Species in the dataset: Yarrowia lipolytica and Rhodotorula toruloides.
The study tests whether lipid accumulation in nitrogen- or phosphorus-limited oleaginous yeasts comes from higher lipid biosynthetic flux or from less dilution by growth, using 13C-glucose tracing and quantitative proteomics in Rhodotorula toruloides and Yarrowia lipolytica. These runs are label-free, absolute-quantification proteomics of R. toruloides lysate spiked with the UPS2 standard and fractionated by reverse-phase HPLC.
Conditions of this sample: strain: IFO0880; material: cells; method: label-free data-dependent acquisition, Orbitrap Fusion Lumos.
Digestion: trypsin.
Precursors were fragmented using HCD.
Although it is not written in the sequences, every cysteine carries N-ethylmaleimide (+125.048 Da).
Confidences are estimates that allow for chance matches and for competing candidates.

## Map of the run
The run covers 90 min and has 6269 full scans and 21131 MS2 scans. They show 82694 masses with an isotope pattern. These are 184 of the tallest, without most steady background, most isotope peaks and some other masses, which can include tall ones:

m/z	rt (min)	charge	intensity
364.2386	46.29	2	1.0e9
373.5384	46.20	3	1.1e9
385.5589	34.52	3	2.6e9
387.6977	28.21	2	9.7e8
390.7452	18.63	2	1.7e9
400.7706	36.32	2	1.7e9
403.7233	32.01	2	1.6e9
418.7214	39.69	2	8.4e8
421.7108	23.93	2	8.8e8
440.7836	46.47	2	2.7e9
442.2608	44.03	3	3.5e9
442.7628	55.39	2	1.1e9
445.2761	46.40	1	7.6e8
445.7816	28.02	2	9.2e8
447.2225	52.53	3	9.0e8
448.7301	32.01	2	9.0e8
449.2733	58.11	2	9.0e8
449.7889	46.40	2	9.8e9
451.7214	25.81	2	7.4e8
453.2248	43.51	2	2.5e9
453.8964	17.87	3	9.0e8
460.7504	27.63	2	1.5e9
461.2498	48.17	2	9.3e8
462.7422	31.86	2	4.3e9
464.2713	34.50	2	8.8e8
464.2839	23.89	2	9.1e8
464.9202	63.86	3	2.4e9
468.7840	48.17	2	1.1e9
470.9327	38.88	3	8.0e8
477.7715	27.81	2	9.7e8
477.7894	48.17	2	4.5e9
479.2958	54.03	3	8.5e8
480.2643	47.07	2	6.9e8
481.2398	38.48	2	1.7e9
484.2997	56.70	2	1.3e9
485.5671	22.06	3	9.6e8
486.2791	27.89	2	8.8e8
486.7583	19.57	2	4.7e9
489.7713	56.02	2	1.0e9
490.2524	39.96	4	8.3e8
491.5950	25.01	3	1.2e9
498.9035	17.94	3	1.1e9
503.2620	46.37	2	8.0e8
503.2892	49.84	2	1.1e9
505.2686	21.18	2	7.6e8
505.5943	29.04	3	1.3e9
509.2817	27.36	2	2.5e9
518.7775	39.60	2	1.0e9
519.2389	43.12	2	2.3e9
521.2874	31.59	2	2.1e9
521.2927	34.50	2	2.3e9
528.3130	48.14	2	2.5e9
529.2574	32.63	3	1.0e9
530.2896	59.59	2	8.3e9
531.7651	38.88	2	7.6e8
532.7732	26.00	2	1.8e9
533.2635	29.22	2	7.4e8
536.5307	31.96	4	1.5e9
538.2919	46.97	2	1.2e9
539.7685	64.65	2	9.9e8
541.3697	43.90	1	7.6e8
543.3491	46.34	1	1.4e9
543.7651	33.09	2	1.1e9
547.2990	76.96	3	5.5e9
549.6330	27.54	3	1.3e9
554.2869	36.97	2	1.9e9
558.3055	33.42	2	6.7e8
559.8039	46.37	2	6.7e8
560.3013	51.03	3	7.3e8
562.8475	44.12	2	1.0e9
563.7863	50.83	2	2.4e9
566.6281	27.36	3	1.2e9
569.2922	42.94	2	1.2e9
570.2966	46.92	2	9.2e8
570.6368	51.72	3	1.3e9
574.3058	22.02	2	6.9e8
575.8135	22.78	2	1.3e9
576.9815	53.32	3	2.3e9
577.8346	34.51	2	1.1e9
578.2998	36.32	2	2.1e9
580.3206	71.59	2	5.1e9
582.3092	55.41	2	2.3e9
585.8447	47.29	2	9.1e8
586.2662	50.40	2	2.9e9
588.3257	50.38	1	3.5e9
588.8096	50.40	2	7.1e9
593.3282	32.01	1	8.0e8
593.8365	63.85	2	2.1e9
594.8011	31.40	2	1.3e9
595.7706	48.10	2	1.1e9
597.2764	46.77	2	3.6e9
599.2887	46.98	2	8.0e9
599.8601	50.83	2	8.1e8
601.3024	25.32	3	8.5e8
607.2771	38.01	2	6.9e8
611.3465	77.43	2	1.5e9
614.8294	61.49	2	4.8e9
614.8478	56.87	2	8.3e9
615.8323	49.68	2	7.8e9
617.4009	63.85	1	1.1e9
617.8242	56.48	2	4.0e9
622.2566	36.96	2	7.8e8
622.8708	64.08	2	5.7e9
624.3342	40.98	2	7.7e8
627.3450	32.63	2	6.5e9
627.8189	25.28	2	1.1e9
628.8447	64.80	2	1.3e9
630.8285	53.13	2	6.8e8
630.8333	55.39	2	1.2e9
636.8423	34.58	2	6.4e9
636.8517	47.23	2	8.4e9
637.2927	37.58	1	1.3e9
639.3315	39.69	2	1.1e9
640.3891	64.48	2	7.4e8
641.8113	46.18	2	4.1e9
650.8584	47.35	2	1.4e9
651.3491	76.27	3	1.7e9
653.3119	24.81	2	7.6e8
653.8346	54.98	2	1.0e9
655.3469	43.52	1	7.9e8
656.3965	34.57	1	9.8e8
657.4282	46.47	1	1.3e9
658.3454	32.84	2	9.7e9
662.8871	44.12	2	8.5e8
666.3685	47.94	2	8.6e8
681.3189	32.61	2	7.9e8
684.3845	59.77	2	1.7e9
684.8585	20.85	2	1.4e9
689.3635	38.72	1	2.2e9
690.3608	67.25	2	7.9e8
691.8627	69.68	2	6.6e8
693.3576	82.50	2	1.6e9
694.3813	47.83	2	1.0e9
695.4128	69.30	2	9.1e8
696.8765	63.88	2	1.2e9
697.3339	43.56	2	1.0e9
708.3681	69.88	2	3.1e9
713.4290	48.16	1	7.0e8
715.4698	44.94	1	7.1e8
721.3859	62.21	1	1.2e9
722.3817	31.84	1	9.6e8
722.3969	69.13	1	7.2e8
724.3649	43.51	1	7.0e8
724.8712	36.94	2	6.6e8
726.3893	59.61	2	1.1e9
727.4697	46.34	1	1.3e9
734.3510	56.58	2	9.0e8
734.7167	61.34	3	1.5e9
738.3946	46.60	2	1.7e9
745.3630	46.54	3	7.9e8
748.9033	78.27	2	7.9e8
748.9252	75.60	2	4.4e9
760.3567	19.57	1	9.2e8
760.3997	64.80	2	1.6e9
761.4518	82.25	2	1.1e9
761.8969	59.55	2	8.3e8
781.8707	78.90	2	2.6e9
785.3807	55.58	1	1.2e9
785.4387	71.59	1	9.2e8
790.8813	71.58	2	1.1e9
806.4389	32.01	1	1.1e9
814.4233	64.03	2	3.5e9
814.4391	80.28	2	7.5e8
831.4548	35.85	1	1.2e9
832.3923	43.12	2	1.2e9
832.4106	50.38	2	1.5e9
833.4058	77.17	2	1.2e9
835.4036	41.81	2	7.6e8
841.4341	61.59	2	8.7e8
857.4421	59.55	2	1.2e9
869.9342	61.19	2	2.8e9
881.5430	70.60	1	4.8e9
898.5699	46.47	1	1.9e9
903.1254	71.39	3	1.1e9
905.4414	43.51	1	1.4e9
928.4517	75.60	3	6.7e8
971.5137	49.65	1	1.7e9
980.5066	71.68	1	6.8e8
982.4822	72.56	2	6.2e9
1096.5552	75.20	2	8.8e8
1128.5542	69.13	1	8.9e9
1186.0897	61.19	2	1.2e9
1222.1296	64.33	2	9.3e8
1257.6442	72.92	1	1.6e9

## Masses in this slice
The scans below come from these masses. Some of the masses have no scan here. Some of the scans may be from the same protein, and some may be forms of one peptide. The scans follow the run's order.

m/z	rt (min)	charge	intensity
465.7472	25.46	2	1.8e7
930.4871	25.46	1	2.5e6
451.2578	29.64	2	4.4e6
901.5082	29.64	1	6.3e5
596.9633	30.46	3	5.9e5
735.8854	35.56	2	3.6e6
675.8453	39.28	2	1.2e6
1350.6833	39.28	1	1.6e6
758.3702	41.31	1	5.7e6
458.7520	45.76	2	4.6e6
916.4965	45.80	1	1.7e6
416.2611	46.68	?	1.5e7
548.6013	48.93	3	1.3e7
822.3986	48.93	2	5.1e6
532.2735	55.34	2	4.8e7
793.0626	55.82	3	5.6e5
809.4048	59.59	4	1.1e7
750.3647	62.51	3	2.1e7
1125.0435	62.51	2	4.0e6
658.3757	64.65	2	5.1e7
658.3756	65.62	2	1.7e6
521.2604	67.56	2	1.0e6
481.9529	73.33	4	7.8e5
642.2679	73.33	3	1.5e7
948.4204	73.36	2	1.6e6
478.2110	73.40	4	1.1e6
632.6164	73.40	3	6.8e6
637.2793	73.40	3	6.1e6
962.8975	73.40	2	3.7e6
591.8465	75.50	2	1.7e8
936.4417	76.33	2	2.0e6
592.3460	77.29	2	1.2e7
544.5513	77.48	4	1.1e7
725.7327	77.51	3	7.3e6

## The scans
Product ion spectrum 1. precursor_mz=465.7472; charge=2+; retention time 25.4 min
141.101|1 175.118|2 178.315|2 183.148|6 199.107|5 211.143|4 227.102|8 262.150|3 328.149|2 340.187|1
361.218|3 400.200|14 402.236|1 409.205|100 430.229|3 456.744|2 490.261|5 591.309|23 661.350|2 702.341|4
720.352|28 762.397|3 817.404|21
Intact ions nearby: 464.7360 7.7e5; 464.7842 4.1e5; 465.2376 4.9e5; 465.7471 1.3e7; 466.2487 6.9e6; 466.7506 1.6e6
Proposed peptide: LPETEVSR
Est. probability: 99%
From: BY PROTMAP: gi|342319849|gb|EGU11794.1| MPU1p [Rhodotorula glutinis ATCC 204091] (FGENESH: predicted gene_3.217, A0A0K3CBJ3)
Identified fragments:
- 175.118: y1
- 183.148: a2
- 199.107: int(PE-CO)
- 211.143: b2
- 227.102: int(PE)
- 262.150: y2
- 328.149: int(PET)
- 340.187: b3
- 361.218: y3
- 400.200: y7-H2O^2
- 409.205: y7^2
- 456.744: p-H2O^2
- 490.261: y4
- 591.309: y5
- 702.341: y6-H2O
- 720.352: y6
- 817.404: y7

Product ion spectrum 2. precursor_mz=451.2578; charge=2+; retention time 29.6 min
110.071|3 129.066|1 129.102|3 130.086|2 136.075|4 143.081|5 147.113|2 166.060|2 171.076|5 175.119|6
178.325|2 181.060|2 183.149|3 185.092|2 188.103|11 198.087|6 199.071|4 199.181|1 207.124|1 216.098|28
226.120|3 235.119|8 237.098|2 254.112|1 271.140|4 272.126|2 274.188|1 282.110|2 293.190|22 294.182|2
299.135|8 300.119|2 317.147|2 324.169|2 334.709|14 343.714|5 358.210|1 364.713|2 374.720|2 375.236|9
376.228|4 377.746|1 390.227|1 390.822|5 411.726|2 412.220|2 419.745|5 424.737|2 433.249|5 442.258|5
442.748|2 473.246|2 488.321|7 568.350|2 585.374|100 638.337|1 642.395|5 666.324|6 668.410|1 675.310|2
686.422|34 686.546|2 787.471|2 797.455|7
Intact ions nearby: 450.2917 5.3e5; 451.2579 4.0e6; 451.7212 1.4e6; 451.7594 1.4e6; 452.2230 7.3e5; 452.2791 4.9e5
Proposed peptide: NTTPITVR
Est. probability: 99%
From: BY PROTMAP: gi|342319849|gb|EGU11794.1| MPU1p [Rhodotorula glutinis ATCC 204091] (FGENESH: predicted gene_3.217, A0A0K3CBJ3)
Identified fragments:
- 175.119: y1
- 188.103: a2
- 198.087: b2-H2O
- 199.071: b2-NH3
- 216.098: b2
- 274.188: y2
- 293.190: y5^2
- 299.135: b3-H2O
- 300.119: b3-NH3
- 317.147: b3
- 334.709: y6-H2O^2
- 343.714: y6^2
- 358.210: y3-NH3
- 375.236: y3
- 442.258: p-H2O^2
- 442.748: p-NH3^2
- 488.321: y4
- 568.350: y5-NH3
- 585.374: y5
- 668.410: y6-H2O
- 686.422: y6
- 787.471: y7

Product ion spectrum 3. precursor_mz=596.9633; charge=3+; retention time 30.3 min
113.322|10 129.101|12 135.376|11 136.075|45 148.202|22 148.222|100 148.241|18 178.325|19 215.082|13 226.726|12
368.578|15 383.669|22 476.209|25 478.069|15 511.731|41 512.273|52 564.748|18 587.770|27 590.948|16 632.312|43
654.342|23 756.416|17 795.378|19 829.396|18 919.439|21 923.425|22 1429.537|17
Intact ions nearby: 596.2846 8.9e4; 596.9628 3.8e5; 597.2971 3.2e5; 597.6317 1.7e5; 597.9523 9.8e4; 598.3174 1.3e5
Proposed peptide: unassigned

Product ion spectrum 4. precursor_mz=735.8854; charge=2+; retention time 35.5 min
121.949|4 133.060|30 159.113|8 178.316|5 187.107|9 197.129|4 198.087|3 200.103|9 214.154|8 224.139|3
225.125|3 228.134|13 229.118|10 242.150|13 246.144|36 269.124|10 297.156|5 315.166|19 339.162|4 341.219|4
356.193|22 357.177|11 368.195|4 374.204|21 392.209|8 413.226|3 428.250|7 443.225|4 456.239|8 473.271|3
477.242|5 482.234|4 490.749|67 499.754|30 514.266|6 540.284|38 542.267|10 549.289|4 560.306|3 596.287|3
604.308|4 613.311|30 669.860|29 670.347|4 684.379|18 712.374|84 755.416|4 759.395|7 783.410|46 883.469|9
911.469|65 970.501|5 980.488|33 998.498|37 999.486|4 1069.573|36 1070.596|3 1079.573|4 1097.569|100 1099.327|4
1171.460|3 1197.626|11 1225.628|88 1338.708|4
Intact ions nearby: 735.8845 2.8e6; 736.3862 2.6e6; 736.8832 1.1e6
Proposed peptide: RQQEAVAQSVQLN
Est. probability: 99%
From: threonine synthase (FGENESH: predicted gene_11.46, A0A0K3CJ45)
Identified fragments:
- 133.060: y1
- 159.113: int(SV-CO)
- 187.107: int(SV)
- 200.103: int(AQ)
- 214.154: int(QL-CO)
- 228.134: y2-H2O
- 229.118: y2-NH3
- 242.150: int(QL)
- 246.144: y2
- 297.156: int(QSV-H2O)
- 315.166: int(QSV)
- 341.219: int(VQL)
- 356.193: y3-H2O
- 357.177: y3-NH3
- 374.204: y3
- 392.209: b7^2
- 413.226: b3
- 428.250: int(SVQL)
- 443.225: int(QSVQ)
- 456.239: b8^2
- 473.271: y4
- 490.749: b9-H2O^2
- 499.754: b9^2
- 540.284: b10-H2O^2
- 542.267: b4
- 549.289: b10^2
- 560.306: y5
- 604.308: b11-H2O^2
- 613.311: b5
- 669.860: b12^2
- 670.347: y6-H2O
- 684.379: a6
- 712.374: b6
- 755.416: a7
- 759.395: y7
- 783.410: b7
- 883.469: a8
- 911.469: b8
- 970.501: a9
- 980.488: b9-H2O
- 998.498: b9
- 1069.573: a10
- 1097.569: b10
- 1197.626: a11
- 1225.628: b11
- 1338.708: b12

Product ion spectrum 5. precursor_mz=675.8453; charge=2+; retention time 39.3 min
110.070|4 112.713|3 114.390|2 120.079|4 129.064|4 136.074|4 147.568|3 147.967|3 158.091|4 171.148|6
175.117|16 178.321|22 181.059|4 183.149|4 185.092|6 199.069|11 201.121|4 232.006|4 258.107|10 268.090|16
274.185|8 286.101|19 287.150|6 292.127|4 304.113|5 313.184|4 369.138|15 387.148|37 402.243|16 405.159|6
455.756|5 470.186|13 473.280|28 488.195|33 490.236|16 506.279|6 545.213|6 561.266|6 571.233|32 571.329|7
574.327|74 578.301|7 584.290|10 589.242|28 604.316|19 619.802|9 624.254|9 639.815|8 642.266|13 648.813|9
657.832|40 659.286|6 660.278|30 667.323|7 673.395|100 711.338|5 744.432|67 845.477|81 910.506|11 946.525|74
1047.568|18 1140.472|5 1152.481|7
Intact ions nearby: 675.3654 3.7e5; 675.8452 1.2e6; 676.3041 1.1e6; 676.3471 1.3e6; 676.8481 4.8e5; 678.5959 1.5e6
Proposed peptide: (ac)-SSSTTTAVTAQVR
Est. probability: 99%
From: FGENESH: predicted gene_6.312 protein (FGENESH: predicted gene_6.312, A0A0K3CCP4)
Identified fragments:
- 158.091: y1-NH3
- 175.117: y1
- 199.069: b2-H2O
- 201.121: int(VT)
- 274.185: y2
- 286.101: b3-H2O
- 304.113: b3
- 387.148: b4-H2O
- 402.243: y3
- 405.159: b4
- 473.280: y4
- 488.195: b5-H2O
- 574.327: y5
- 589.242: b6-H2O
- 660.278: b7-H2O
- 667.323: p-NH3^2
- 673.395: y6
- 744.432: y7
- 845.477: y8
- 946.525: y9
- 1047.568: y10

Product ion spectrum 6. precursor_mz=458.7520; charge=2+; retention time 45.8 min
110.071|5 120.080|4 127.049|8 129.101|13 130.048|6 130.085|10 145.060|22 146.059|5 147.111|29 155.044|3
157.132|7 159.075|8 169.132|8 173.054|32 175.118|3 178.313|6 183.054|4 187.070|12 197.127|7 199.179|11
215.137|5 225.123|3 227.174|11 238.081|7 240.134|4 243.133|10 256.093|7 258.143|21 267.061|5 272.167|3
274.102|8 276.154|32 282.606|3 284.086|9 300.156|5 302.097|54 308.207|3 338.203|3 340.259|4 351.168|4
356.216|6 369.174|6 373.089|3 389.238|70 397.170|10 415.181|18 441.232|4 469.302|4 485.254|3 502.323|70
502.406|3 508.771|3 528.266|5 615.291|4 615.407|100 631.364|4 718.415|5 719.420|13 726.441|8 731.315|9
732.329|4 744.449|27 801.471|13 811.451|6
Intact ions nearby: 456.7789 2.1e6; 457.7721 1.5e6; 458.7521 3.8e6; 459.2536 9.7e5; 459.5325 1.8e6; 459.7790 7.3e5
Proposed peptide: DGELILEK
Est. probability: 99%
From: BY PROTMAP: gi|342319849|gb|EGU11794.1| MPU1p [Rhodotorula glutinis ATCC 204091] (FGENESH: predicted gene_3.217, A0A0K3CBJ3)
Identified fragments:
- 129.101: y1-H2O
- 130.085: y1-NH3
- 145.060: a2
- 147.111: y1
- 155.044: b2-H2O
- 159.075: int(GE-CO)
- 173.054: b2
- 187.070: int(GE)
- 199.179: int(LI-CO)
- 215.137: int(EL-CO)
- 225.123: int(EL-H2O)
- 227.174: int(LI)
- 243.133: int(EL)
- 258.143: y2-H2O
- 274.102: a3
- 276.154: y2
- 284.086: b3-H2O
- 300.156: int(GEL)
- 302.097: b3
- 308.207: y5^2
- 340.259: int(LIL)
- 356.216: int(ELI)
- 389.238: y3
- 397.170: b4-H2O
- 415.181: b4
- 469.302: int(ELIL)
- 502.323: y4
- 528.266: b5
- 615.407: y5
- 726.441: y6-H2O
- 744.449: y6
- 801.471: y7

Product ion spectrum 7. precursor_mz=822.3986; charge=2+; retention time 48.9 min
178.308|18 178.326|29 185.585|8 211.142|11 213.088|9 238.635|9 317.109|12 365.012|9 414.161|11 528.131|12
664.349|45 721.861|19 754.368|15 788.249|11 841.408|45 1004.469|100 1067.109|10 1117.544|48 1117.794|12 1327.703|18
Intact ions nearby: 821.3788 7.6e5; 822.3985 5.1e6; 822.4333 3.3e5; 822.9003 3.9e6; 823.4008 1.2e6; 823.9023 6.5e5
Proposed peptide: SNDPLIYSGHAGWAR
Est. probability: 99%
From: BY PROTMAP: gi|342319849|gb|EGU11794.1| MPU1p [Rhodotorula glutinis ATCC 204091] (FGENESH: predicted gene_3.217, A0A0K3CBJ3)
Identified fragments:
- 211.142: int(PL)
- 213.088: int(DP)
- 317.109: b3
- 414.161: b4
- 664.349: y12^2
- 721.861: y13^2
- 754.368: y7
- 841.408: y8
- 1004.469: y9
- 1117.544: y10
- 1327.703: y12

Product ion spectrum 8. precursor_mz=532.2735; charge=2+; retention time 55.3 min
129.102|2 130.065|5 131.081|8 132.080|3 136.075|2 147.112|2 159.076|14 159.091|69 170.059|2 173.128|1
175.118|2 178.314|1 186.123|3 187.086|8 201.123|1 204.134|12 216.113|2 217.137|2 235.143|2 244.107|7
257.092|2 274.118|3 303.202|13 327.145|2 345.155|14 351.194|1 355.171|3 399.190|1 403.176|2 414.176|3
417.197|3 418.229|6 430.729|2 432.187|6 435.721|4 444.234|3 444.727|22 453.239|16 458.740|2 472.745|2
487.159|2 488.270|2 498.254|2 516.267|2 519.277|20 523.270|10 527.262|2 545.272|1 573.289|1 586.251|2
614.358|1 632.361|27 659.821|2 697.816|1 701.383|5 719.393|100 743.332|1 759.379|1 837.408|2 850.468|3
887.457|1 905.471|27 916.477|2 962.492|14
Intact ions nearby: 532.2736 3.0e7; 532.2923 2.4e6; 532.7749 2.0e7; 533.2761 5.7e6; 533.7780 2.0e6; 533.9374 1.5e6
Proposed peptide: TGWSLTDVGK
Est. probability: 99%
From: FGENESH: predicted gene_6.312 protein (FGENESH: predicted gene_6.312, A0A0K3CCP4)
Identified fragments:
- 129.102: y1-H2O
- 131.081: a2
- 147.112: y1
- 159.076: b2
- 159.091: W immonium
- 173.128: int(SL-CO)
- 186.123: y2-H2O
- 201.123: int(SL)
- 204.134: y2
- 216.113: int(GW-CO)
- 244.107: int(GW)
- 274.118: int(WS)
- 303.202: y3
- 327.145: b3-H2O
- 345.155: b3
- 351.194: y7-H2O^2
- 414.176: b4-H2O
- 417.197: int(SLTD)
- 418.229: y4
- 432.187: b4
- 444.234: y8-H2O^2
- 444.727: y8-NH3^2
- 453.239: y8^2
- 472.745: y9-H2O^2
- 519.277: y5
- 523.270: p-H2O^2
- 527.262: b5-H2O
- 545.272: b5
- 632.361: y6
- 701.383: y7-H2O
- 719.393: y7
- 743.332: b7-H2O
- 887.457: y8-H2O
- 905.471: y8
- 962.492: y9

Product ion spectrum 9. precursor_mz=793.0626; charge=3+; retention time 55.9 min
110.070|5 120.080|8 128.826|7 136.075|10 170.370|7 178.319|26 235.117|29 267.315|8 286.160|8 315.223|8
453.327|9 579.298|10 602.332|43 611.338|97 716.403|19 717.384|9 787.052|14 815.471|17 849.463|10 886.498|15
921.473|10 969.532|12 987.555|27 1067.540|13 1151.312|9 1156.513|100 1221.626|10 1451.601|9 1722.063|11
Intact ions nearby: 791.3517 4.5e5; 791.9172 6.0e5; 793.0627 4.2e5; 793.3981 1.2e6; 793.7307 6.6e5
Proposed peptide: KDEYGSYVVDPHTAVGLSVANR
Est. probability: 90%
From: threonine synthase (FGENESH: predicted gene_11.46, A0A0K3CJ45)
Identified fragments:
- 110.070: H immonium
- 136.075: Y immonium
- 235.117: int(PH)
- 602.332: y12-H2O^2
- 611.338: y12^2
- 716.403: y7
- 787.052: p-H2O^3
- 815.471: y8
- 921.473: y18^2
- 987.555: y10
- 1156.513: b10

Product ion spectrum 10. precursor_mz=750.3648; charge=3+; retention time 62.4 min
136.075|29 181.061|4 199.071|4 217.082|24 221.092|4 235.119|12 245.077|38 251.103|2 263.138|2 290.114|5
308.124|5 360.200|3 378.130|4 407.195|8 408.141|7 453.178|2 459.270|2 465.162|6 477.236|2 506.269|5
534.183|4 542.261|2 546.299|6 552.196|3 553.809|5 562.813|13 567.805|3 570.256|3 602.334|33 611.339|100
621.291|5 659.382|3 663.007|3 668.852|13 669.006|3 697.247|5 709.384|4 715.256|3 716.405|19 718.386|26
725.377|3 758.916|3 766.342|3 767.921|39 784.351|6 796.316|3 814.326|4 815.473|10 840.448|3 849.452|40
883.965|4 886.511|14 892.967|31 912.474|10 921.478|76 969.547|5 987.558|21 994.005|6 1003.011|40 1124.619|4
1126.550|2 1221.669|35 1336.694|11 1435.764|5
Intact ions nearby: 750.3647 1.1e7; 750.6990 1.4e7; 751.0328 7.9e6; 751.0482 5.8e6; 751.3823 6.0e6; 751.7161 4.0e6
Against scan 9, the neutral mass is about 128.09 Da lighter. Recurring here: scan 9's y7, y8, y10, y12^2 and y18^2.
Proposed peptide: DEYGSYVVDPHTAVGLSVANR
Est. probability: 99%
From: threonine synthase (FGENESH: predicted gene_11.46, A0A0K3CJ45)
Identified fragments:
- 136.075: Y immonium
- 217.082: a2
- 221.092: int(YG)
- 235.119: int(PH)
- 245.077: b2
- 251.103: int(SY)
- 263.138: int(YV)
- 290.114: int(YGS-H2O)
- 308.124: int(YGS)
- 360.200: y3
- 407.195: int(GSYV)
- 408.141: b3
- 459.270: y4
- 465.162: b4
- 477.236: int(YVVD)
- 506.269: int(PHTAV)
- 534.183: b5-H2O
- 546.299: y5
- 552.196: b5
- 553.809: y11-H2O^2
- 562.813: y11^2
- 602.334: y12-H2O^2
- 611.339: y12^2
- 659.382: y6
- 668.852: y13^2
- 669.006: y19^3
- 697.247: b6-H2O
- 709.384: y14-H2O^2
- 715.256: b6
- 716.405: y7
- 718.386: y14^2
- 758.916: y15-H2O^2
- 767.921: y15^2
- 796.316: b7-H2O
- 814.326: b7
- 815.473: y8
- 840.448: y16-H2O^2
- 849.452: y16^2
- 883.965: y17-H2O^2
- 886.511: y9
- 892.967: y17^2
- 912.474: y18-H2O^2
- 921.478: y18^2
- 969.547: y10-H2O
- 987.558: y10
- 994.005: y19-H2O^2
- 1003.011: y19^2
- 1124.619: y11
- 1221.669: y12
- 1336.694: y13
- 1435.764: y14

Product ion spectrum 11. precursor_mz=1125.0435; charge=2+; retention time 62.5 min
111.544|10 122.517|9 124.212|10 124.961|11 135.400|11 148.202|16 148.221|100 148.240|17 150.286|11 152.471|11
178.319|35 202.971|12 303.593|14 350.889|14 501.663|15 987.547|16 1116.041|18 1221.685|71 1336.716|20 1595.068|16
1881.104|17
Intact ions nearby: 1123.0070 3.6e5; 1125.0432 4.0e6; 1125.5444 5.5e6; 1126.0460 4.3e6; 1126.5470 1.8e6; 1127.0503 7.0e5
The same neutral mass as scan 10, in a different charge state and at about the same time. The peaks in common include that scan's y10, y12 and y13.
Proposed peptide: DEYGSYVVDPHTAVGLSVANR
Est. probability: 60%
From: threonine synthase (FGENESH: predicted gene_11.46, A0A0K3CJ45), if the peptide is right
Identified fragments:
- 987.547: y10
- 1116.041: p-H2O^2
- 1221.685: y12
- 1336.716: y13

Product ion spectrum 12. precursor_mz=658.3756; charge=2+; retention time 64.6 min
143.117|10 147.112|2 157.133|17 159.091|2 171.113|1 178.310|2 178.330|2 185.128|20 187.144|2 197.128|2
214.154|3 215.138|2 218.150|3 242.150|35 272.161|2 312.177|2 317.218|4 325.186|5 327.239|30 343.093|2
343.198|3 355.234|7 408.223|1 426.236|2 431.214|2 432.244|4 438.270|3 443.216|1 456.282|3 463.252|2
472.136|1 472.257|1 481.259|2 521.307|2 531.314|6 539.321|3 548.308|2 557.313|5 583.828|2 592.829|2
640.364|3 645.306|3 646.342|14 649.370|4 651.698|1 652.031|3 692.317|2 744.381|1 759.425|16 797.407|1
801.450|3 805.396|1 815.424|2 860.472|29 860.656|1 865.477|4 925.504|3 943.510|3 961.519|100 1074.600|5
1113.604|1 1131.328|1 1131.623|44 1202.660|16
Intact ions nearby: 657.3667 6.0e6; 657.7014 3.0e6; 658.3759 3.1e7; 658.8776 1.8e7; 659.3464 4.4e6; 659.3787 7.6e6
Proposed peptide: IAGITTIDVDVAK
Est. probability: 99%
From: NADH:flavin oxidoreductase/NADH oxidase N-terminal domain-containing protein (FGENESH: predicted gene_3.537, A0A0K3CCE2)
Identified fragments:
- 143.117: int(GI-CO)
- 147.112: y1
- 157.133: a2
- 171.113: int(GI)
- 185.128: b2
- 187.144: int(IT-CO)
- 197.128: int(IT-H2O)
- 214.154: a3
- 215.138: int(IT)
- 218.150: y2
- 242.150: b3
- 272.161: int(GIT)
- 317.218: y3
- 327.239: a4
- 343.198: int(AGIT)
- 355.234: b4
- 431.214: int(TTID)
- 432.244: y4
- 438.270: b5-H2O
- 443.216: int(IDVD)
- 456.282: b5
- 472.257: y9-H2O^2
- 481.259: y9^2
- 531.314: y5
- 539.321: b6-H2O
- 557.313: y11-H2O^2
- 592.829: y12-H2O^2
- 646.342: y6
- 649.370: p-H2O^2
- 759.425: y7
- 860.472: y8
- 943.510: y9-H2O
- 961.519: y9
- 1074.600: y10
- 1113.604: y11-H2O
- 1131.623: y11
- 1202.660: y12

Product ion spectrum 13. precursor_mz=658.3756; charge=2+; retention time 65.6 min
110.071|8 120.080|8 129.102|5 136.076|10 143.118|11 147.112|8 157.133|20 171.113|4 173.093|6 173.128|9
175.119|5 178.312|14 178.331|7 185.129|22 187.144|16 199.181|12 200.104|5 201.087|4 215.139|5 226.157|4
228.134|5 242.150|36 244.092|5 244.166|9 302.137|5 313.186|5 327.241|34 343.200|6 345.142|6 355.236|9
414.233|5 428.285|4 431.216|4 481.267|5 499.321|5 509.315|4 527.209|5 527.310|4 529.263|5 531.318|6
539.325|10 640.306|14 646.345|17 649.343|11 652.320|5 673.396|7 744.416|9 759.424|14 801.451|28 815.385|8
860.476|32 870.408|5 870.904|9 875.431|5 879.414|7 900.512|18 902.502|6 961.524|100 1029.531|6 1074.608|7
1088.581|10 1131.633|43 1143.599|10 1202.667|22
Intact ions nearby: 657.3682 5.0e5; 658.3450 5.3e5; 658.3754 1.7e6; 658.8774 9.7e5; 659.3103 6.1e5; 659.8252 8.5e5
The same precursor as scan 12. Recurring here: scan 12's y6, y7, y8, y9, y9^2, y10, y11 and y12.
Proposed peptide: IAGITTIDVDVAK
Est. probability: 99%
From: NADH:flavin oxidoreductase/NADH oxidase N-terminal domain-containing protein (FGENESH: predicted gene_3.537, A0A0K3CCE2)
Identified fragments:
- 129.102: y1-H2O
- 143.118: int(GI-CO)
- 147.112: y1
- 157.133: a2
- 171.113: int(GI)
- 185.129: b2
- 187.144: int(IT-CO)
- 215.139: int(IT)
- 242.150: b3
- 327.241: a4
- 343.200: int(AGIT)
- 355.236: b4
- 414.233: y4-H2O
- 431.216: int(TTID)
- 481.267: y9^2
- 531.318: y5
- 539.325: b6-H2O
- 646.345: y6
- 759.424: y7
- 860.476: y8
- 961.524: y9
- 1074.608: y10
- 1131.633: y11
- 1202.667: y12

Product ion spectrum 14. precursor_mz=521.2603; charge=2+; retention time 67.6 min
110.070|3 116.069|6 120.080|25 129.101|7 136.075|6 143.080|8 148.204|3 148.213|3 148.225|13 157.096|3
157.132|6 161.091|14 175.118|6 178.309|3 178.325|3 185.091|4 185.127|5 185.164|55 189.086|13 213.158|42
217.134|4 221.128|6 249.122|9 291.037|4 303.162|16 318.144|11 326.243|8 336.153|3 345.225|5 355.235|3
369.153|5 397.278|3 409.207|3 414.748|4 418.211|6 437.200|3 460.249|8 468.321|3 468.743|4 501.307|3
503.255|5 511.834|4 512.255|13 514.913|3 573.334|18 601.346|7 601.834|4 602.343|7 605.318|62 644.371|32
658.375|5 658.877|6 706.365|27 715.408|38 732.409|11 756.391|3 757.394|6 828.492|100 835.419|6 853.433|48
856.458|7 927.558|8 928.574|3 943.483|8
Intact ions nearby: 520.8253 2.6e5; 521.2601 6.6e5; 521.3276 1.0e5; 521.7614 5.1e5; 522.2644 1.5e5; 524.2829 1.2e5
Proposed peptide: none found
Seems to contain ions of: IVLAALDAVR/2 at m/z 520.83, with y1 175.118, b2 213.158, b3 326.243, y3 345.225, b4 397.278, y4 460.249, b5 468.321, y5 573.334, y6 644.371, y7 715.408, y8 828.492, y9 927.558

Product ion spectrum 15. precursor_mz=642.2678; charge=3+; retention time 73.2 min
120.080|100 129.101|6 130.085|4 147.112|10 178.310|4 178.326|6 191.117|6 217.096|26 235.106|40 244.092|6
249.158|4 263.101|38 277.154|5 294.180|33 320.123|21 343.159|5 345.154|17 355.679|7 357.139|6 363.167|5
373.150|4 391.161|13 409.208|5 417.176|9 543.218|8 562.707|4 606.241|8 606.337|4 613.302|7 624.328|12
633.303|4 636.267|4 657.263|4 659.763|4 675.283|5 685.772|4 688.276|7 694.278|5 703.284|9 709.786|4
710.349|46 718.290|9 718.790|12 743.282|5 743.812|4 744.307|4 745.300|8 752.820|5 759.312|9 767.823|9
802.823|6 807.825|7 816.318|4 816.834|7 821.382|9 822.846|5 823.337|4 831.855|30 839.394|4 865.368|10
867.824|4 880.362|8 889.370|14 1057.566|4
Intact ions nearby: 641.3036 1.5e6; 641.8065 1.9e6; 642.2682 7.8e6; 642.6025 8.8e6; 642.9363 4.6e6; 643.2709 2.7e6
Proposed peptide: FDGAVSSALANEPGFDFK + an iron(III) ion in place of three protons (+52.911 Da) (site open)
Est. probability: 90%
From: threonine synthase (FGENESH: predicted gene_11.46, A0A0K3CJ45)
Identified fragments:
- 120.080: F immonium
- 129.101: y1-H2O
- 130.085: y1-NH3
- 147.112: y1
- 235.106: a2
- 244.092: int(DGA)
- 263.101: b2
- 277.154: y2-NH3
- 294.180: y2
- 320.123: b3
- 343.159: int(DGAV)
- 355.679: y6^2
- 363.167: a4
- 373.150: b4-H2O
- 391.161: b4
- 409.208: y3
- 417.176: int(PGFD)
- 613.302: y5
- 636.267: p-H2O^3
- 710.349: y6
- 718.290: y13^2
- 718.790: y13^2 isotope
- 759.312: y14-NH3^2
- 767.823: y14^2
- 822.846: y16-H2O^2
- 823.337: y16-NH3^2
- 831.855: y16^2
- 880.362: y17-H2O^2
- 889.370: y17^2

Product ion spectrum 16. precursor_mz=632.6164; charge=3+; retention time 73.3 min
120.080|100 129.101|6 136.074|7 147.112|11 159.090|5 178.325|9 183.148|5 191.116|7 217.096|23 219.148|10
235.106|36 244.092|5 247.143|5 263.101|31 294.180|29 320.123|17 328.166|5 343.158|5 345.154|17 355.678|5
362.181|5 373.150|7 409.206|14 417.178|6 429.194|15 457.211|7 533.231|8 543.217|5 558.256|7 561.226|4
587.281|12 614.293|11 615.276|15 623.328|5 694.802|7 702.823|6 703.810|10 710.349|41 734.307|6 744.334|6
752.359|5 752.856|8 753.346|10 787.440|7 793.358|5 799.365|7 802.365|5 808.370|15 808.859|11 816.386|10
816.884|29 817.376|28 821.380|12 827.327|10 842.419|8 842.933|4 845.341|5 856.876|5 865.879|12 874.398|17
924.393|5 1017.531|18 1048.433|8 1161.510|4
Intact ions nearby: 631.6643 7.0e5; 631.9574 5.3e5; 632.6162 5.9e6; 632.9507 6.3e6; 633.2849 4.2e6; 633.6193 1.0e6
Against scan 15, this peptide measures about 28.95 Da lighter. The peaks in common include that scan's b2, b3, y1, y2, y3, y6 and y6^2. Moved by the same mass, divided by the ion's charge: that scan's y13^2 to 703.810, y14^2 to 753.346, y16^2 to 817.376.
Proposed peptide: FDGAVSSALANEPGFDFK, carrying an aluminium ion in place of three protons (+23.958 Da) at an undetermined site
Est. probability: 90%
From: threonine synthase (FGENESH: predicted gene_11.46, A0A0K3CJ45)
Identified fragments:
- 120.080: F immonium
- 129.101: y1-H2O
- 147.112: y1
- 235.106: a2
- 244.092: int(DGA)
- 263.101: b2
- 294.180: y2
- 320.123: b3
- 343.158: int(DGAV)
- 355.678: y6^2
- 373.150: b4-H2O
- 409.206: y3
- 417.178: int(PGFD)
- 694.802: y13-H2O^2
- 703.810: y13^2
- 710.349: y6
- 744.334: y14-H2O^2
- 753.346: y14^2
- 808.370: y16-H2O^2
- 808.859: y16-NH3^2
- 817.376: y16^2
- 845.341: y7-H2O
- 865.879: y17-H2O^2
- 1048.433: y9
- 1161.510: y10

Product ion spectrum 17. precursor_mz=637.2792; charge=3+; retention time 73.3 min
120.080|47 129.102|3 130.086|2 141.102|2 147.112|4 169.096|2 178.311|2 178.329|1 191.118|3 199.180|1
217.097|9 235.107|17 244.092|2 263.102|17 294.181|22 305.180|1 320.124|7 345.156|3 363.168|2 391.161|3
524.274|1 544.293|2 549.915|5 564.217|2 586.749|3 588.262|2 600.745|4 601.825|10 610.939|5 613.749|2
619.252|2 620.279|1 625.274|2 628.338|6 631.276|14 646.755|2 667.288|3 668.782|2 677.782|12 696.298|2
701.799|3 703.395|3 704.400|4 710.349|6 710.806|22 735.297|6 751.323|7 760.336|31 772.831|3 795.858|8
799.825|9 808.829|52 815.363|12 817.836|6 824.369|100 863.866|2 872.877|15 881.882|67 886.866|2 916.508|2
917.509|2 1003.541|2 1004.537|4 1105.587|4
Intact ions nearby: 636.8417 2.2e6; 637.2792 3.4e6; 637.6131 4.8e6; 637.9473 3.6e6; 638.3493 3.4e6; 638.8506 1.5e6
Against scan 16, the neutral mass is about 13.99 Da heavier. The peaks in common include that scan's b2, b3, y1, y2 and y6. Shifted by that mass, divided by the ion's charge: scan 16's y13^2 to 710.806, y14^2 to 760.336, y16^2 to 824.369.
Proposed peptide: FDGAVSSALANEPGFDFK, carrying a calcium ion in place of two protons (+37.947 Da) at an undetermined site
Est. probability: 90%
From: threonine synthase (FGENESH: predicted gene_11.46, A0A0K3CJ45)
Identified fragments:
- 120.080: F immonium
- 129.102: y1-H2O
- 130.086: y1-NH3
- 147.112: y1
- 235.107: a2
- 244.092: int(DGA)
- 263.102: b2
- 294.181: y2
- 320.124: b3
- 363.168: a4
- 391.161: b4
- 549.915: y16^3
- 631.276: p-H2O^3
- 667.288: y12^2
- 701.799: y13-H2O^2
- 710.349: y6
- 710.806: y13^2
- 760.336: y14^2
- 795.858: y15^2
- 815.363: y16-H2O^2
- 824.369: y16^2
- 872.877: y17-H2O^2
- 881.882: y17^2

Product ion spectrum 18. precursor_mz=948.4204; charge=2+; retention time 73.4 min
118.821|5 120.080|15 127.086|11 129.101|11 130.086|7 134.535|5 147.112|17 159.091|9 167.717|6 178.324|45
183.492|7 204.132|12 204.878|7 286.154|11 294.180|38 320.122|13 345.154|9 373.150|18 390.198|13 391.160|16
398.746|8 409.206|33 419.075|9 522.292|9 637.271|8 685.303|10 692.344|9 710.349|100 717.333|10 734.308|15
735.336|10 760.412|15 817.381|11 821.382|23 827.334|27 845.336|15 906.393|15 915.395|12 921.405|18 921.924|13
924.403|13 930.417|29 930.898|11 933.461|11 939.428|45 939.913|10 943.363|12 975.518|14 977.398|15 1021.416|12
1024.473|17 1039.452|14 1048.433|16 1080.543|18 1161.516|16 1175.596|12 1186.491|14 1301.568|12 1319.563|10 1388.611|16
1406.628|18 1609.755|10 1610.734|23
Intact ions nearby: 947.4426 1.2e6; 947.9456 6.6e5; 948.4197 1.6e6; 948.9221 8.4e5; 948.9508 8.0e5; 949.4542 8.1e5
Same neutral mass as scan 16, in a different charge state and at about the same time. Recurring here: scan 16's b3, y1, y2, y3, y6, y9, y10 and y16^2.
Proposed peptide: FDGAVSSALANEPGFDFK with an aluminium ion in place of three protons (+23.958 Da) (unlocalised)
Est. probability: 90%
From: threonine synthase (FGENESH: predicted gene_11.46, A0A0K3CJ45)
Identified fragments:
- 120.080: F immonium
- 129.101: y1-H2O
- 130.086: y1-NH3
- 147.112: y1
- 294.180: y2
- 320.122: b3
- 373.150: b4-H2O
- 391.160: b4
- 409.206: y3
- 692.344: y6-H2O
- 710.349: y6
- 717.333: b8-H2O
- 735.336: b8
- 817.381: y16^2
- 845.336: y7-H2O
- 939.428: p-H2O^2
- 939.913: p-NH3^2
- 977.398: y8
- 1048.433: y9
- 1161.516: y10
- 1186.491: b12
- 1301.568: y12-H2O
- 1319.563: y12
- 1388.611: y13-H2O
- 1406.628: y13

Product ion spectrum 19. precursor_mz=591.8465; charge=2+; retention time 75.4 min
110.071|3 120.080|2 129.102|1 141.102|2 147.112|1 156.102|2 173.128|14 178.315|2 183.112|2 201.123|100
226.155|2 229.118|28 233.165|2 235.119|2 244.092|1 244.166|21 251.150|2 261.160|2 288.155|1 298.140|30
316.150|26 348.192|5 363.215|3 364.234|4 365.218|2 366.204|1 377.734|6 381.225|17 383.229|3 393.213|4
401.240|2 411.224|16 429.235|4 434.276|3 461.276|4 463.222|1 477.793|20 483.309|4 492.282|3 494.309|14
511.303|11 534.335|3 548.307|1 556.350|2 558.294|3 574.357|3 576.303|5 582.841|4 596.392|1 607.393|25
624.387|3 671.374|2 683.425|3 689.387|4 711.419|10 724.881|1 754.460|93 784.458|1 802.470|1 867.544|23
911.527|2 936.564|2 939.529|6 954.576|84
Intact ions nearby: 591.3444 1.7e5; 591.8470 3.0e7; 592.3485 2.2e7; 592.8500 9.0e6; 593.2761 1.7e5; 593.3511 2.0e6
Proposed peptide: DISIFILHPK
Est. probability: 99%
From: threonine synthase (FGENESH: predicted gene_11.46, A0A0K3CJ45)
Identified fragments:
- 110.071: H immonium
- 120.080: F immonium
- 129.102: y1-H2O
- 147.112: y1
- 201.123: a2
- 226.155: y2-H2O
- 229.118: b2
- 233.165: int(IF-CO)
- 235.119: int(HP)
- 244.166: y2
- 251.150: int(LH)
- 261.160: int(IF)
- 288.155: a3
- 298.140: b3-H2O
- 316.150: b3
- 348.192: int(SIF)
- 363.215: y3-H2O
- 364.234: int(ILH)
- 377.734: y6^2
- 381.225: y3
- 401.240: a4
- 411.224: b4-H2O
- 429.235: b4
- 434.276: y7^2
- 461.276: int(ISIF)
- 477.793: y8^2
- 494.309: y4
- 511.303: int(FILH)
- 534.335: y9^2
- 548.307: a5
- 558.294: b5-H2O
- 576.303: b5
- 582.841: p-H2O^2
- 607.393: y5
- 671.374: b6-H2O
- 689.387: b6
- 754.460: y6
- 784.458: b7-H2O
- 802.470: b7
- 867.544: y7
- 936.564: y8-H2O
- 939.529: b8
- 954.576: y8

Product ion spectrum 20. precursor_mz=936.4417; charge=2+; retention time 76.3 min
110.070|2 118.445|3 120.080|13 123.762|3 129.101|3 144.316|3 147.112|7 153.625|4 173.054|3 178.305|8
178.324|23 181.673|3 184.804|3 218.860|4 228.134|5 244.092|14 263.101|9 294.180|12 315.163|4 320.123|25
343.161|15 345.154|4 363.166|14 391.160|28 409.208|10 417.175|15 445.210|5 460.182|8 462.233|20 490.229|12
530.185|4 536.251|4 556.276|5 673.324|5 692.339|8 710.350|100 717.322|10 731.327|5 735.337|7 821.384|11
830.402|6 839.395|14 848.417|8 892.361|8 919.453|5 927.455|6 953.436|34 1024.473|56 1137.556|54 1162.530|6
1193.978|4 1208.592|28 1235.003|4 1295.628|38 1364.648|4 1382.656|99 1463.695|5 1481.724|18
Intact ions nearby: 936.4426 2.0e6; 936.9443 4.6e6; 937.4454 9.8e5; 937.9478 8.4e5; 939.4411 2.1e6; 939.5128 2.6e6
Against scan 18, this peptide measures about 23.96 Da lighter. Shared peaks include that scan's b3, b4, b8, y1, y2, y3 and y6. Shifted by that mass: that scan's b12 to 1162.530, y8 to 953.436, y9 to 1024.473, y10 to 1137.556, y12 to 1295.628.
Proposed peptide: FDGAVSSALANEPGFDFK
Est. probability: 99%
From: threonine synthase (FGENESH: predicted gene_11.46, A0A0K3CJ45)
Identified fragments:
- 120.080: F immonium
- 129.101: y1-H2O
- 147.112: y1
- 173.054: int(DG)
- 228.134: int(GAV)
- 244.092: int(NE)
- 263.101: b2
- 294.180: y2
- 320.123: b3
- 343.161: int(DGAV)
- 363.166: a4
- 391.160: b4
- 409.208: y3
- 417.175: int(PGFD)
- 462.233: a5
- 490.229: b5
- 556.276: y4
- 692.339: y6-H2O
- 710.350: y6
- 717.322: b8-H2O
- 735.337: b8
- 821.384: y7-H2O
- 830.402: b9-H2O
- 839.395: y7
- 848.417: b9
- 919.453: b10
- 953.436: y8
- 1024.473: y9
- 1137.556: y10
- 1162.530: b12
- 1208.592: y11
- 1295.628: y12
- 1364.648: y13-H2O
- 1382.656: y13
- 1481.724: y14

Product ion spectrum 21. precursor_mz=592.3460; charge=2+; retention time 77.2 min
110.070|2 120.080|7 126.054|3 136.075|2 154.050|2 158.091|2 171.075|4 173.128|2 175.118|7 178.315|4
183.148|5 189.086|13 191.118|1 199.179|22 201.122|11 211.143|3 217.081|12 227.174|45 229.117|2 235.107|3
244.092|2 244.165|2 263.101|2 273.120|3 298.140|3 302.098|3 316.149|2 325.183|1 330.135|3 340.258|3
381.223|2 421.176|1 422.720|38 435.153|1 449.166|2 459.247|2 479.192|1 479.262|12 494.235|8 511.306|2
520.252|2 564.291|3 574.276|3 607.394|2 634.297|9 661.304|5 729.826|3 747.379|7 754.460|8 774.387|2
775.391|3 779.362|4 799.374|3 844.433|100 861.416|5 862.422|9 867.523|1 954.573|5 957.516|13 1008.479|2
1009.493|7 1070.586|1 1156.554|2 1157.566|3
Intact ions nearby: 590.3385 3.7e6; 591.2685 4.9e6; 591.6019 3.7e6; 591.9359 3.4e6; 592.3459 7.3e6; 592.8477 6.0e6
Proposed peptide: DISIFILHPK at M+1
Est. probability: 50%
From: threonine synthase (FGENESH: predicted gene_11.46, A0A0K3CJ45), if the peptide is right
Identified fragments:
- 110.070: H immonium
- 120.080: F immonium
- 201.122: a2
- 229.117: b2
- 244.165: y2
- 298.140: b3-H2O
- 316.149: b3
- 381.223: y3
- 607.394: y5
- 754.460: y6
- 954.573: y8

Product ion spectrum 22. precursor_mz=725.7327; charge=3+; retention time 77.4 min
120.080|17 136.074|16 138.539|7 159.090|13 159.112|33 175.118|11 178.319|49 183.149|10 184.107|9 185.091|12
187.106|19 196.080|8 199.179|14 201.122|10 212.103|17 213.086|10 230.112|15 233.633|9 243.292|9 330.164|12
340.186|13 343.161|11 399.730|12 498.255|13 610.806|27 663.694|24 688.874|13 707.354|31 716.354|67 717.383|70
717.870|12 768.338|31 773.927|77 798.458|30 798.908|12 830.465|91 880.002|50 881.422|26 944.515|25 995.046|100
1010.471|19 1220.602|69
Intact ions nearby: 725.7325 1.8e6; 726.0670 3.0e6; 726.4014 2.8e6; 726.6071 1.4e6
Proposed peptide: SVTEVLIGVLNHDPAAEVRR
Est. probability: 90%
From: BY PROTMAP: gi|472581377|gb|EMS19116.1| condensin complex subunit 3 [Rhodosporidium toruloides NP11] gi|647395435|emb|CDR36846.1| RHTO0S02e07602g1_1 [Rhodosporidium toruloides] (FGENESH: predicted gene_8.255, A0A0K3CFN8)
Identified fragments:
- 159.112: a2
- 175.118: y1
- 185.091: int(DP-CO)
- 187.106: b2
- 201.122: int(VT)
- 213.086: int(DP)
- 330.164: int(VTE)
- 399.730: y7^2
- 498.255: b5-H2O
- 688.874: y12^2
- 717.383: y13^2
- 773.927: y14^2
- 798.458: y7
- 830.465: y15^2
- 880.002: y16^2
- 944.515: y17^2
- 995.046: y18^2

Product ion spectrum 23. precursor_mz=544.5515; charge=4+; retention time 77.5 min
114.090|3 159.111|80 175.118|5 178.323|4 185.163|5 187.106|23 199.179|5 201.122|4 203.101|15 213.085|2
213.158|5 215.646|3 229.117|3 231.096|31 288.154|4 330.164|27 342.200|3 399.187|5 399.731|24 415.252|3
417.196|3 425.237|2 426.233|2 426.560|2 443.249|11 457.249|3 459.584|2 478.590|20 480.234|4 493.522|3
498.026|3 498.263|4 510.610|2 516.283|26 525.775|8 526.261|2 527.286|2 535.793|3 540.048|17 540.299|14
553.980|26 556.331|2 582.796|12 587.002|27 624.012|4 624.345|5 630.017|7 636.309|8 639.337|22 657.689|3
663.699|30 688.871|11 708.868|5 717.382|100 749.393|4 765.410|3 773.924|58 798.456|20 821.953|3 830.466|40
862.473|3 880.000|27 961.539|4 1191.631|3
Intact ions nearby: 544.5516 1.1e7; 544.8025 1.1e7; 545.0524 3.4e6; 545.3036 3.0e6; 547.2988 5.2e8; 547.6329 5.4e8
The same neutral mass as scan 22, at another charge and at about the same time. The peaks in common include scan 22's y1, y7, y7^2, y12^2, y13^2, y14^2, y15^2 and y16^2.
Proposed peptide: SVTEVLIGVLNHDPAAEVRR
Est. probability: 99%
From: BY PROTMAP: gi|472581377|gb|EMS19116.1| condensin complex subunit 3 [Rhodosporidium toruloides NP11] gi|647395435|emb|CDR36846.1| RHTO0S02e07602g1_1 [Rhodosporidium toruloides] (FGENESH: predicted gene_8.255, A0A0K3CFN8)
Identified fragments:
- 159.111: a2
- 175.118: y1
- 185.163: int(VL-CO)
- 187.106: b2
- 201.122: int(VT)
- 203.101: int(TE-CO)
- 213.085: int(DP)
- 213.158: int(VL)
- 215.646: y3^2
- 229.117: int(EV)
- 231.096: int(TE)
- 288.154: b3
- 330.164: int(VTE)
- 342.200: y6-H2O^2
- 399.187: b4-H2O
- 399.731: y7^2
- 417.196: b4
- 426.560: y11^3
- 443.249: int(TEVL)
- 457.249: y8^2
- 459.584: y12^3
- 478.590: y13^3
- 498.026: y18^4
- 516.283: y14^3
- 525.775: y9^2
- 540.048: p-H2O^4
- 540.299: p-NH3^4
- 553.980: y15^3
- 582.796: y10^2
- 587.002: y16^3
- 624.345: int(PAAEVR)
- 630.017: y17^3
- 639.337: y11^2
- 663.699: y18^3
- 688.871: y12^2
- 708.868: y13-NH3^2
- 717.382: y13^2
- 765.410: y14-NH3^2
- 773.924: y14^2
- 798.456: y7
- 821.953: y15-NH3^2
- 830.466: y15^2
- 880.000: y16^2

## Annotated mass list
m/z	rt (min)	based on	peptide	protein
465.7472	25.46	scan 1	LPETEVSR	BY PROTMAP: gi|342319849|gb|EGU11794.1| MPU1p [Rhodotorula glutinis ATCC 204091] (A0A0K3CBJ3)
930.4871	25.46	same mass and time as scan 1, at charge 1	LPETEVSR	BY PROTMAP: gi|342319849|gb|EGU11794.1| MPU1p [Rhodotorula glutinis ATCC 204091] (A0A0K3CBJ3)
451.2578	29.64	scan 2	NTTPITVR	BY PROTMAP: gi|342319849|gb|EGU11794.1| MPU1p [Rhodotorula glutinis ATCC 204091] (A0A0K3CBJ3)
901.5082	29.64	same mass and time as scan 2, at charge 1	NTTPITVR	BY PROTMAP: gi|342319849|gb|EGU11794.1| MPU1p [Rhodotorula glutinis ATCC 204091] (A0A0K3CBJ3)
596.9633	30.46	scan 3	unknown	-
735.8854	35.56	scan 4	RQQEAVAQSVQLN	threonine synthase (A0A0K3CJ45)
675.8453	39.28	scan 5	(ac)-SSSTTTAVTAQVR	FGENESH: predicted gene_6.312 protein (A0A0K3CCP4)
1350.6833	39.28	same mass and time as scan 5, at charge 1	(ac)-SSSTTTAVTAQVR	FGENESH: predicted gene_6.312 protein (A0A0K3CCP4)
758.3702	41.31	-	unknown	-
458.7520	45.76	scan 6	DGELILEK	BY PROTMAP: gi|342319849|gb|EGU11794.1| MPU1p [Rhodotorula glutinis ATCC 204091] (A0A0K3CBJ3)
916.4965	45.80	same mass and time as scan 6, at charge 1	DGELILEK	BY PROTMAP: gi|342319849|gb|EGU11794.1| MPU1p [Rhodotorula glutinis ATCC 204091] (A0A0K3CBJ3)
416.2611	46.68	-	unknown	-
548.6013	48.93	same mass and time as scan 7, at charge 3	SNDPLIYSGHAGWAR	BY PROTMAP: gi|342319849|gb|EGU11794.1| MPU1p [Rhodotorula glutinis ATCC 204091] (A0A0K3CBJ3)
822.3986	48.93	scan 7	SNDPLIYSGHAGWAR	BY PROTMAP: gi|342319849|gb|EGU11794.1| MPU1p [Rhodotorula glutinis ATCC 204091] (A0A0K3CBJ3)
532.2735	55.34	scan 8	TGWSLTDVGK	FGENESH: predicted gene_6.312 protein (A0A0K3CCP4)
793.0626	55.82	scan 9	KDEYGSYVVDPHTAVGLSVANR	threonine synthase (A0A0K3CJ45)
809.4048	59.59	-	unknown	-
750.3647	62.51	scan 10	DEYGSYVVDPHTAVGLSVANR	threonine synthase (A0A0K3CJ45)
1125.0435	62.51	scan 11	DEYGSYVVDPHTAVGLSVANR (uncertain)	threonine synthase (A0A0K3CJ45), if the peptide is right
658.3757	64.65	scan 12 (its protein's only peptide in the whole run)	IAGITTIDVDVAK	NADH:flavin oxidoreductase/NADH oxidase N-terminal domain-containing protein (A0A0K3CCE2) (rests on one peptide)
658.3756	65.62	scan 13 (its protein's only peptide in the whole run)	IAGITTIDVDVAK	NADH:flavin oxidoreductase/NADH oxidase N-terminal domain-containing protein (A0A0K3CCE2) (rests on one peptide)
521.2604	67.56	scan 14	unknown	-
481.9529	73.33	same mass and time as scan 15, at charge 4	FDGAVSSALANEPGFDFK with an iron(III) ion in place of three protons (+52.911 Da) (unlocalised)	threonine synthase (A0A0K3CJ45)
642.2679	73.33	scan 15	FDGAVSSALANEPGFDFK + an iron(III) ion in place of three protons (+52.911 Da) (site open)	threonine synthase (A0A0K3CJ45)
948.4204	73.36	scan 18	FDGAVSSALANEPGFDFK and an aluminium ion in place of three protons (+23.958 Da), position not fixed by the fragments	threonine synthase (A0A0K3CJ45)
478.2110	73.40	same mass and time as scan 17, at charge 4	FDGAVSSALANEPGFDFK and a calcium ion in place of two protons (+37.947 Da), position not fixed by the fragments	threonine synthase (A0A0K3CJ45)
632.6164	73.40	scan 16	FDGAVSSALANEPGFDFK, carrying an aluminium ion in place of three protons (+23.958 Da) at an undetermined site	threonine synthase (A0A0K3CJ45)
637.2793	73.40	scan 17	FDGAVSSALANEPGFDFK + a calcium ion in place of two protons (+37.947 Da) (site open)	threonine synthase (A0A0K3CJ45)
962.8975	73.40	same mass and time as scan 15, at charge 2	FDGAVSSALANEPGFDFK with an iron(III) ion in place of three protons (+52.911 Da) (unlocalised)	threonine synthase (A0A0K3CJ45)
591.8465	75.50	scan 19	DISIFILHPK	threonine synthase (A0A0K3CJ45)
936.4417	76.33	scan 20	FDGAVSSALANEPGFDFK	threonine synthase (A0A0K3CJ45)
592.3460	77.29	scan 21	DISIFILHPK at M+1 (only a guess)	threonine synthase (A0A0K3CJ45), if the peptide is right
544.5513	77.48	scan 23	SVTEVLIGVLNHDPAAEVRR	BY PROTMAP: gi|472581377|gb|EMS19116.1| condensin complex subunit 3 [Rhodosporidium toruloides NP11] gi|647395435|emb|CDR36846.1| RHTO0S02e07602g1_1 [Rhodosporidium toruloides] (A0A0K3CFN8)
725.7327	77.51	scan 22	SVTEVLIGVLNHDPAAEVRR	BY PROTMAP: gi|472581377|gb|EMS19116.1| condensin complex subunit 3 [Rhodosporidium toruloides NP11] gi|647395435|emb|CDR36846.1| RHTO0S02e07602g1_1 [Rhodosporidium toruloides] (A0A0K3CFN8)

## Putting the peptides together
- Scans 1, 2, 6 and 7: 4 peptides of BY PROTMAP: gi|342319849|gb|EGU11794.1| MPU1p [Rhodotorula glutinis ATCC 204091] (FGENESH: predicted gene_3.217, A0A0K3CBJ3). These scans cover residues 426-448 and 512-527 of its 854 residues.
- Scans 4, 9, 10, 15, 16, 17, 18, 19 and 20: 5 peptides of threonine synthase (FGENESH: predicted gene_11.46, A0A0K3CJ45). These scans cover residues 169-178, 350-362, 493-514 and 575-592 of its 642 residues. Scans 11 and 21 may belong here too.
- Scans 5 and 8: 2 peptides of FGENESH: predicted gene_6.312 protein (FGENESH: predicted gene_6.312, A0A0K3CCP4). These scans cover residues 13-25 and 49-58 of its 274 residues.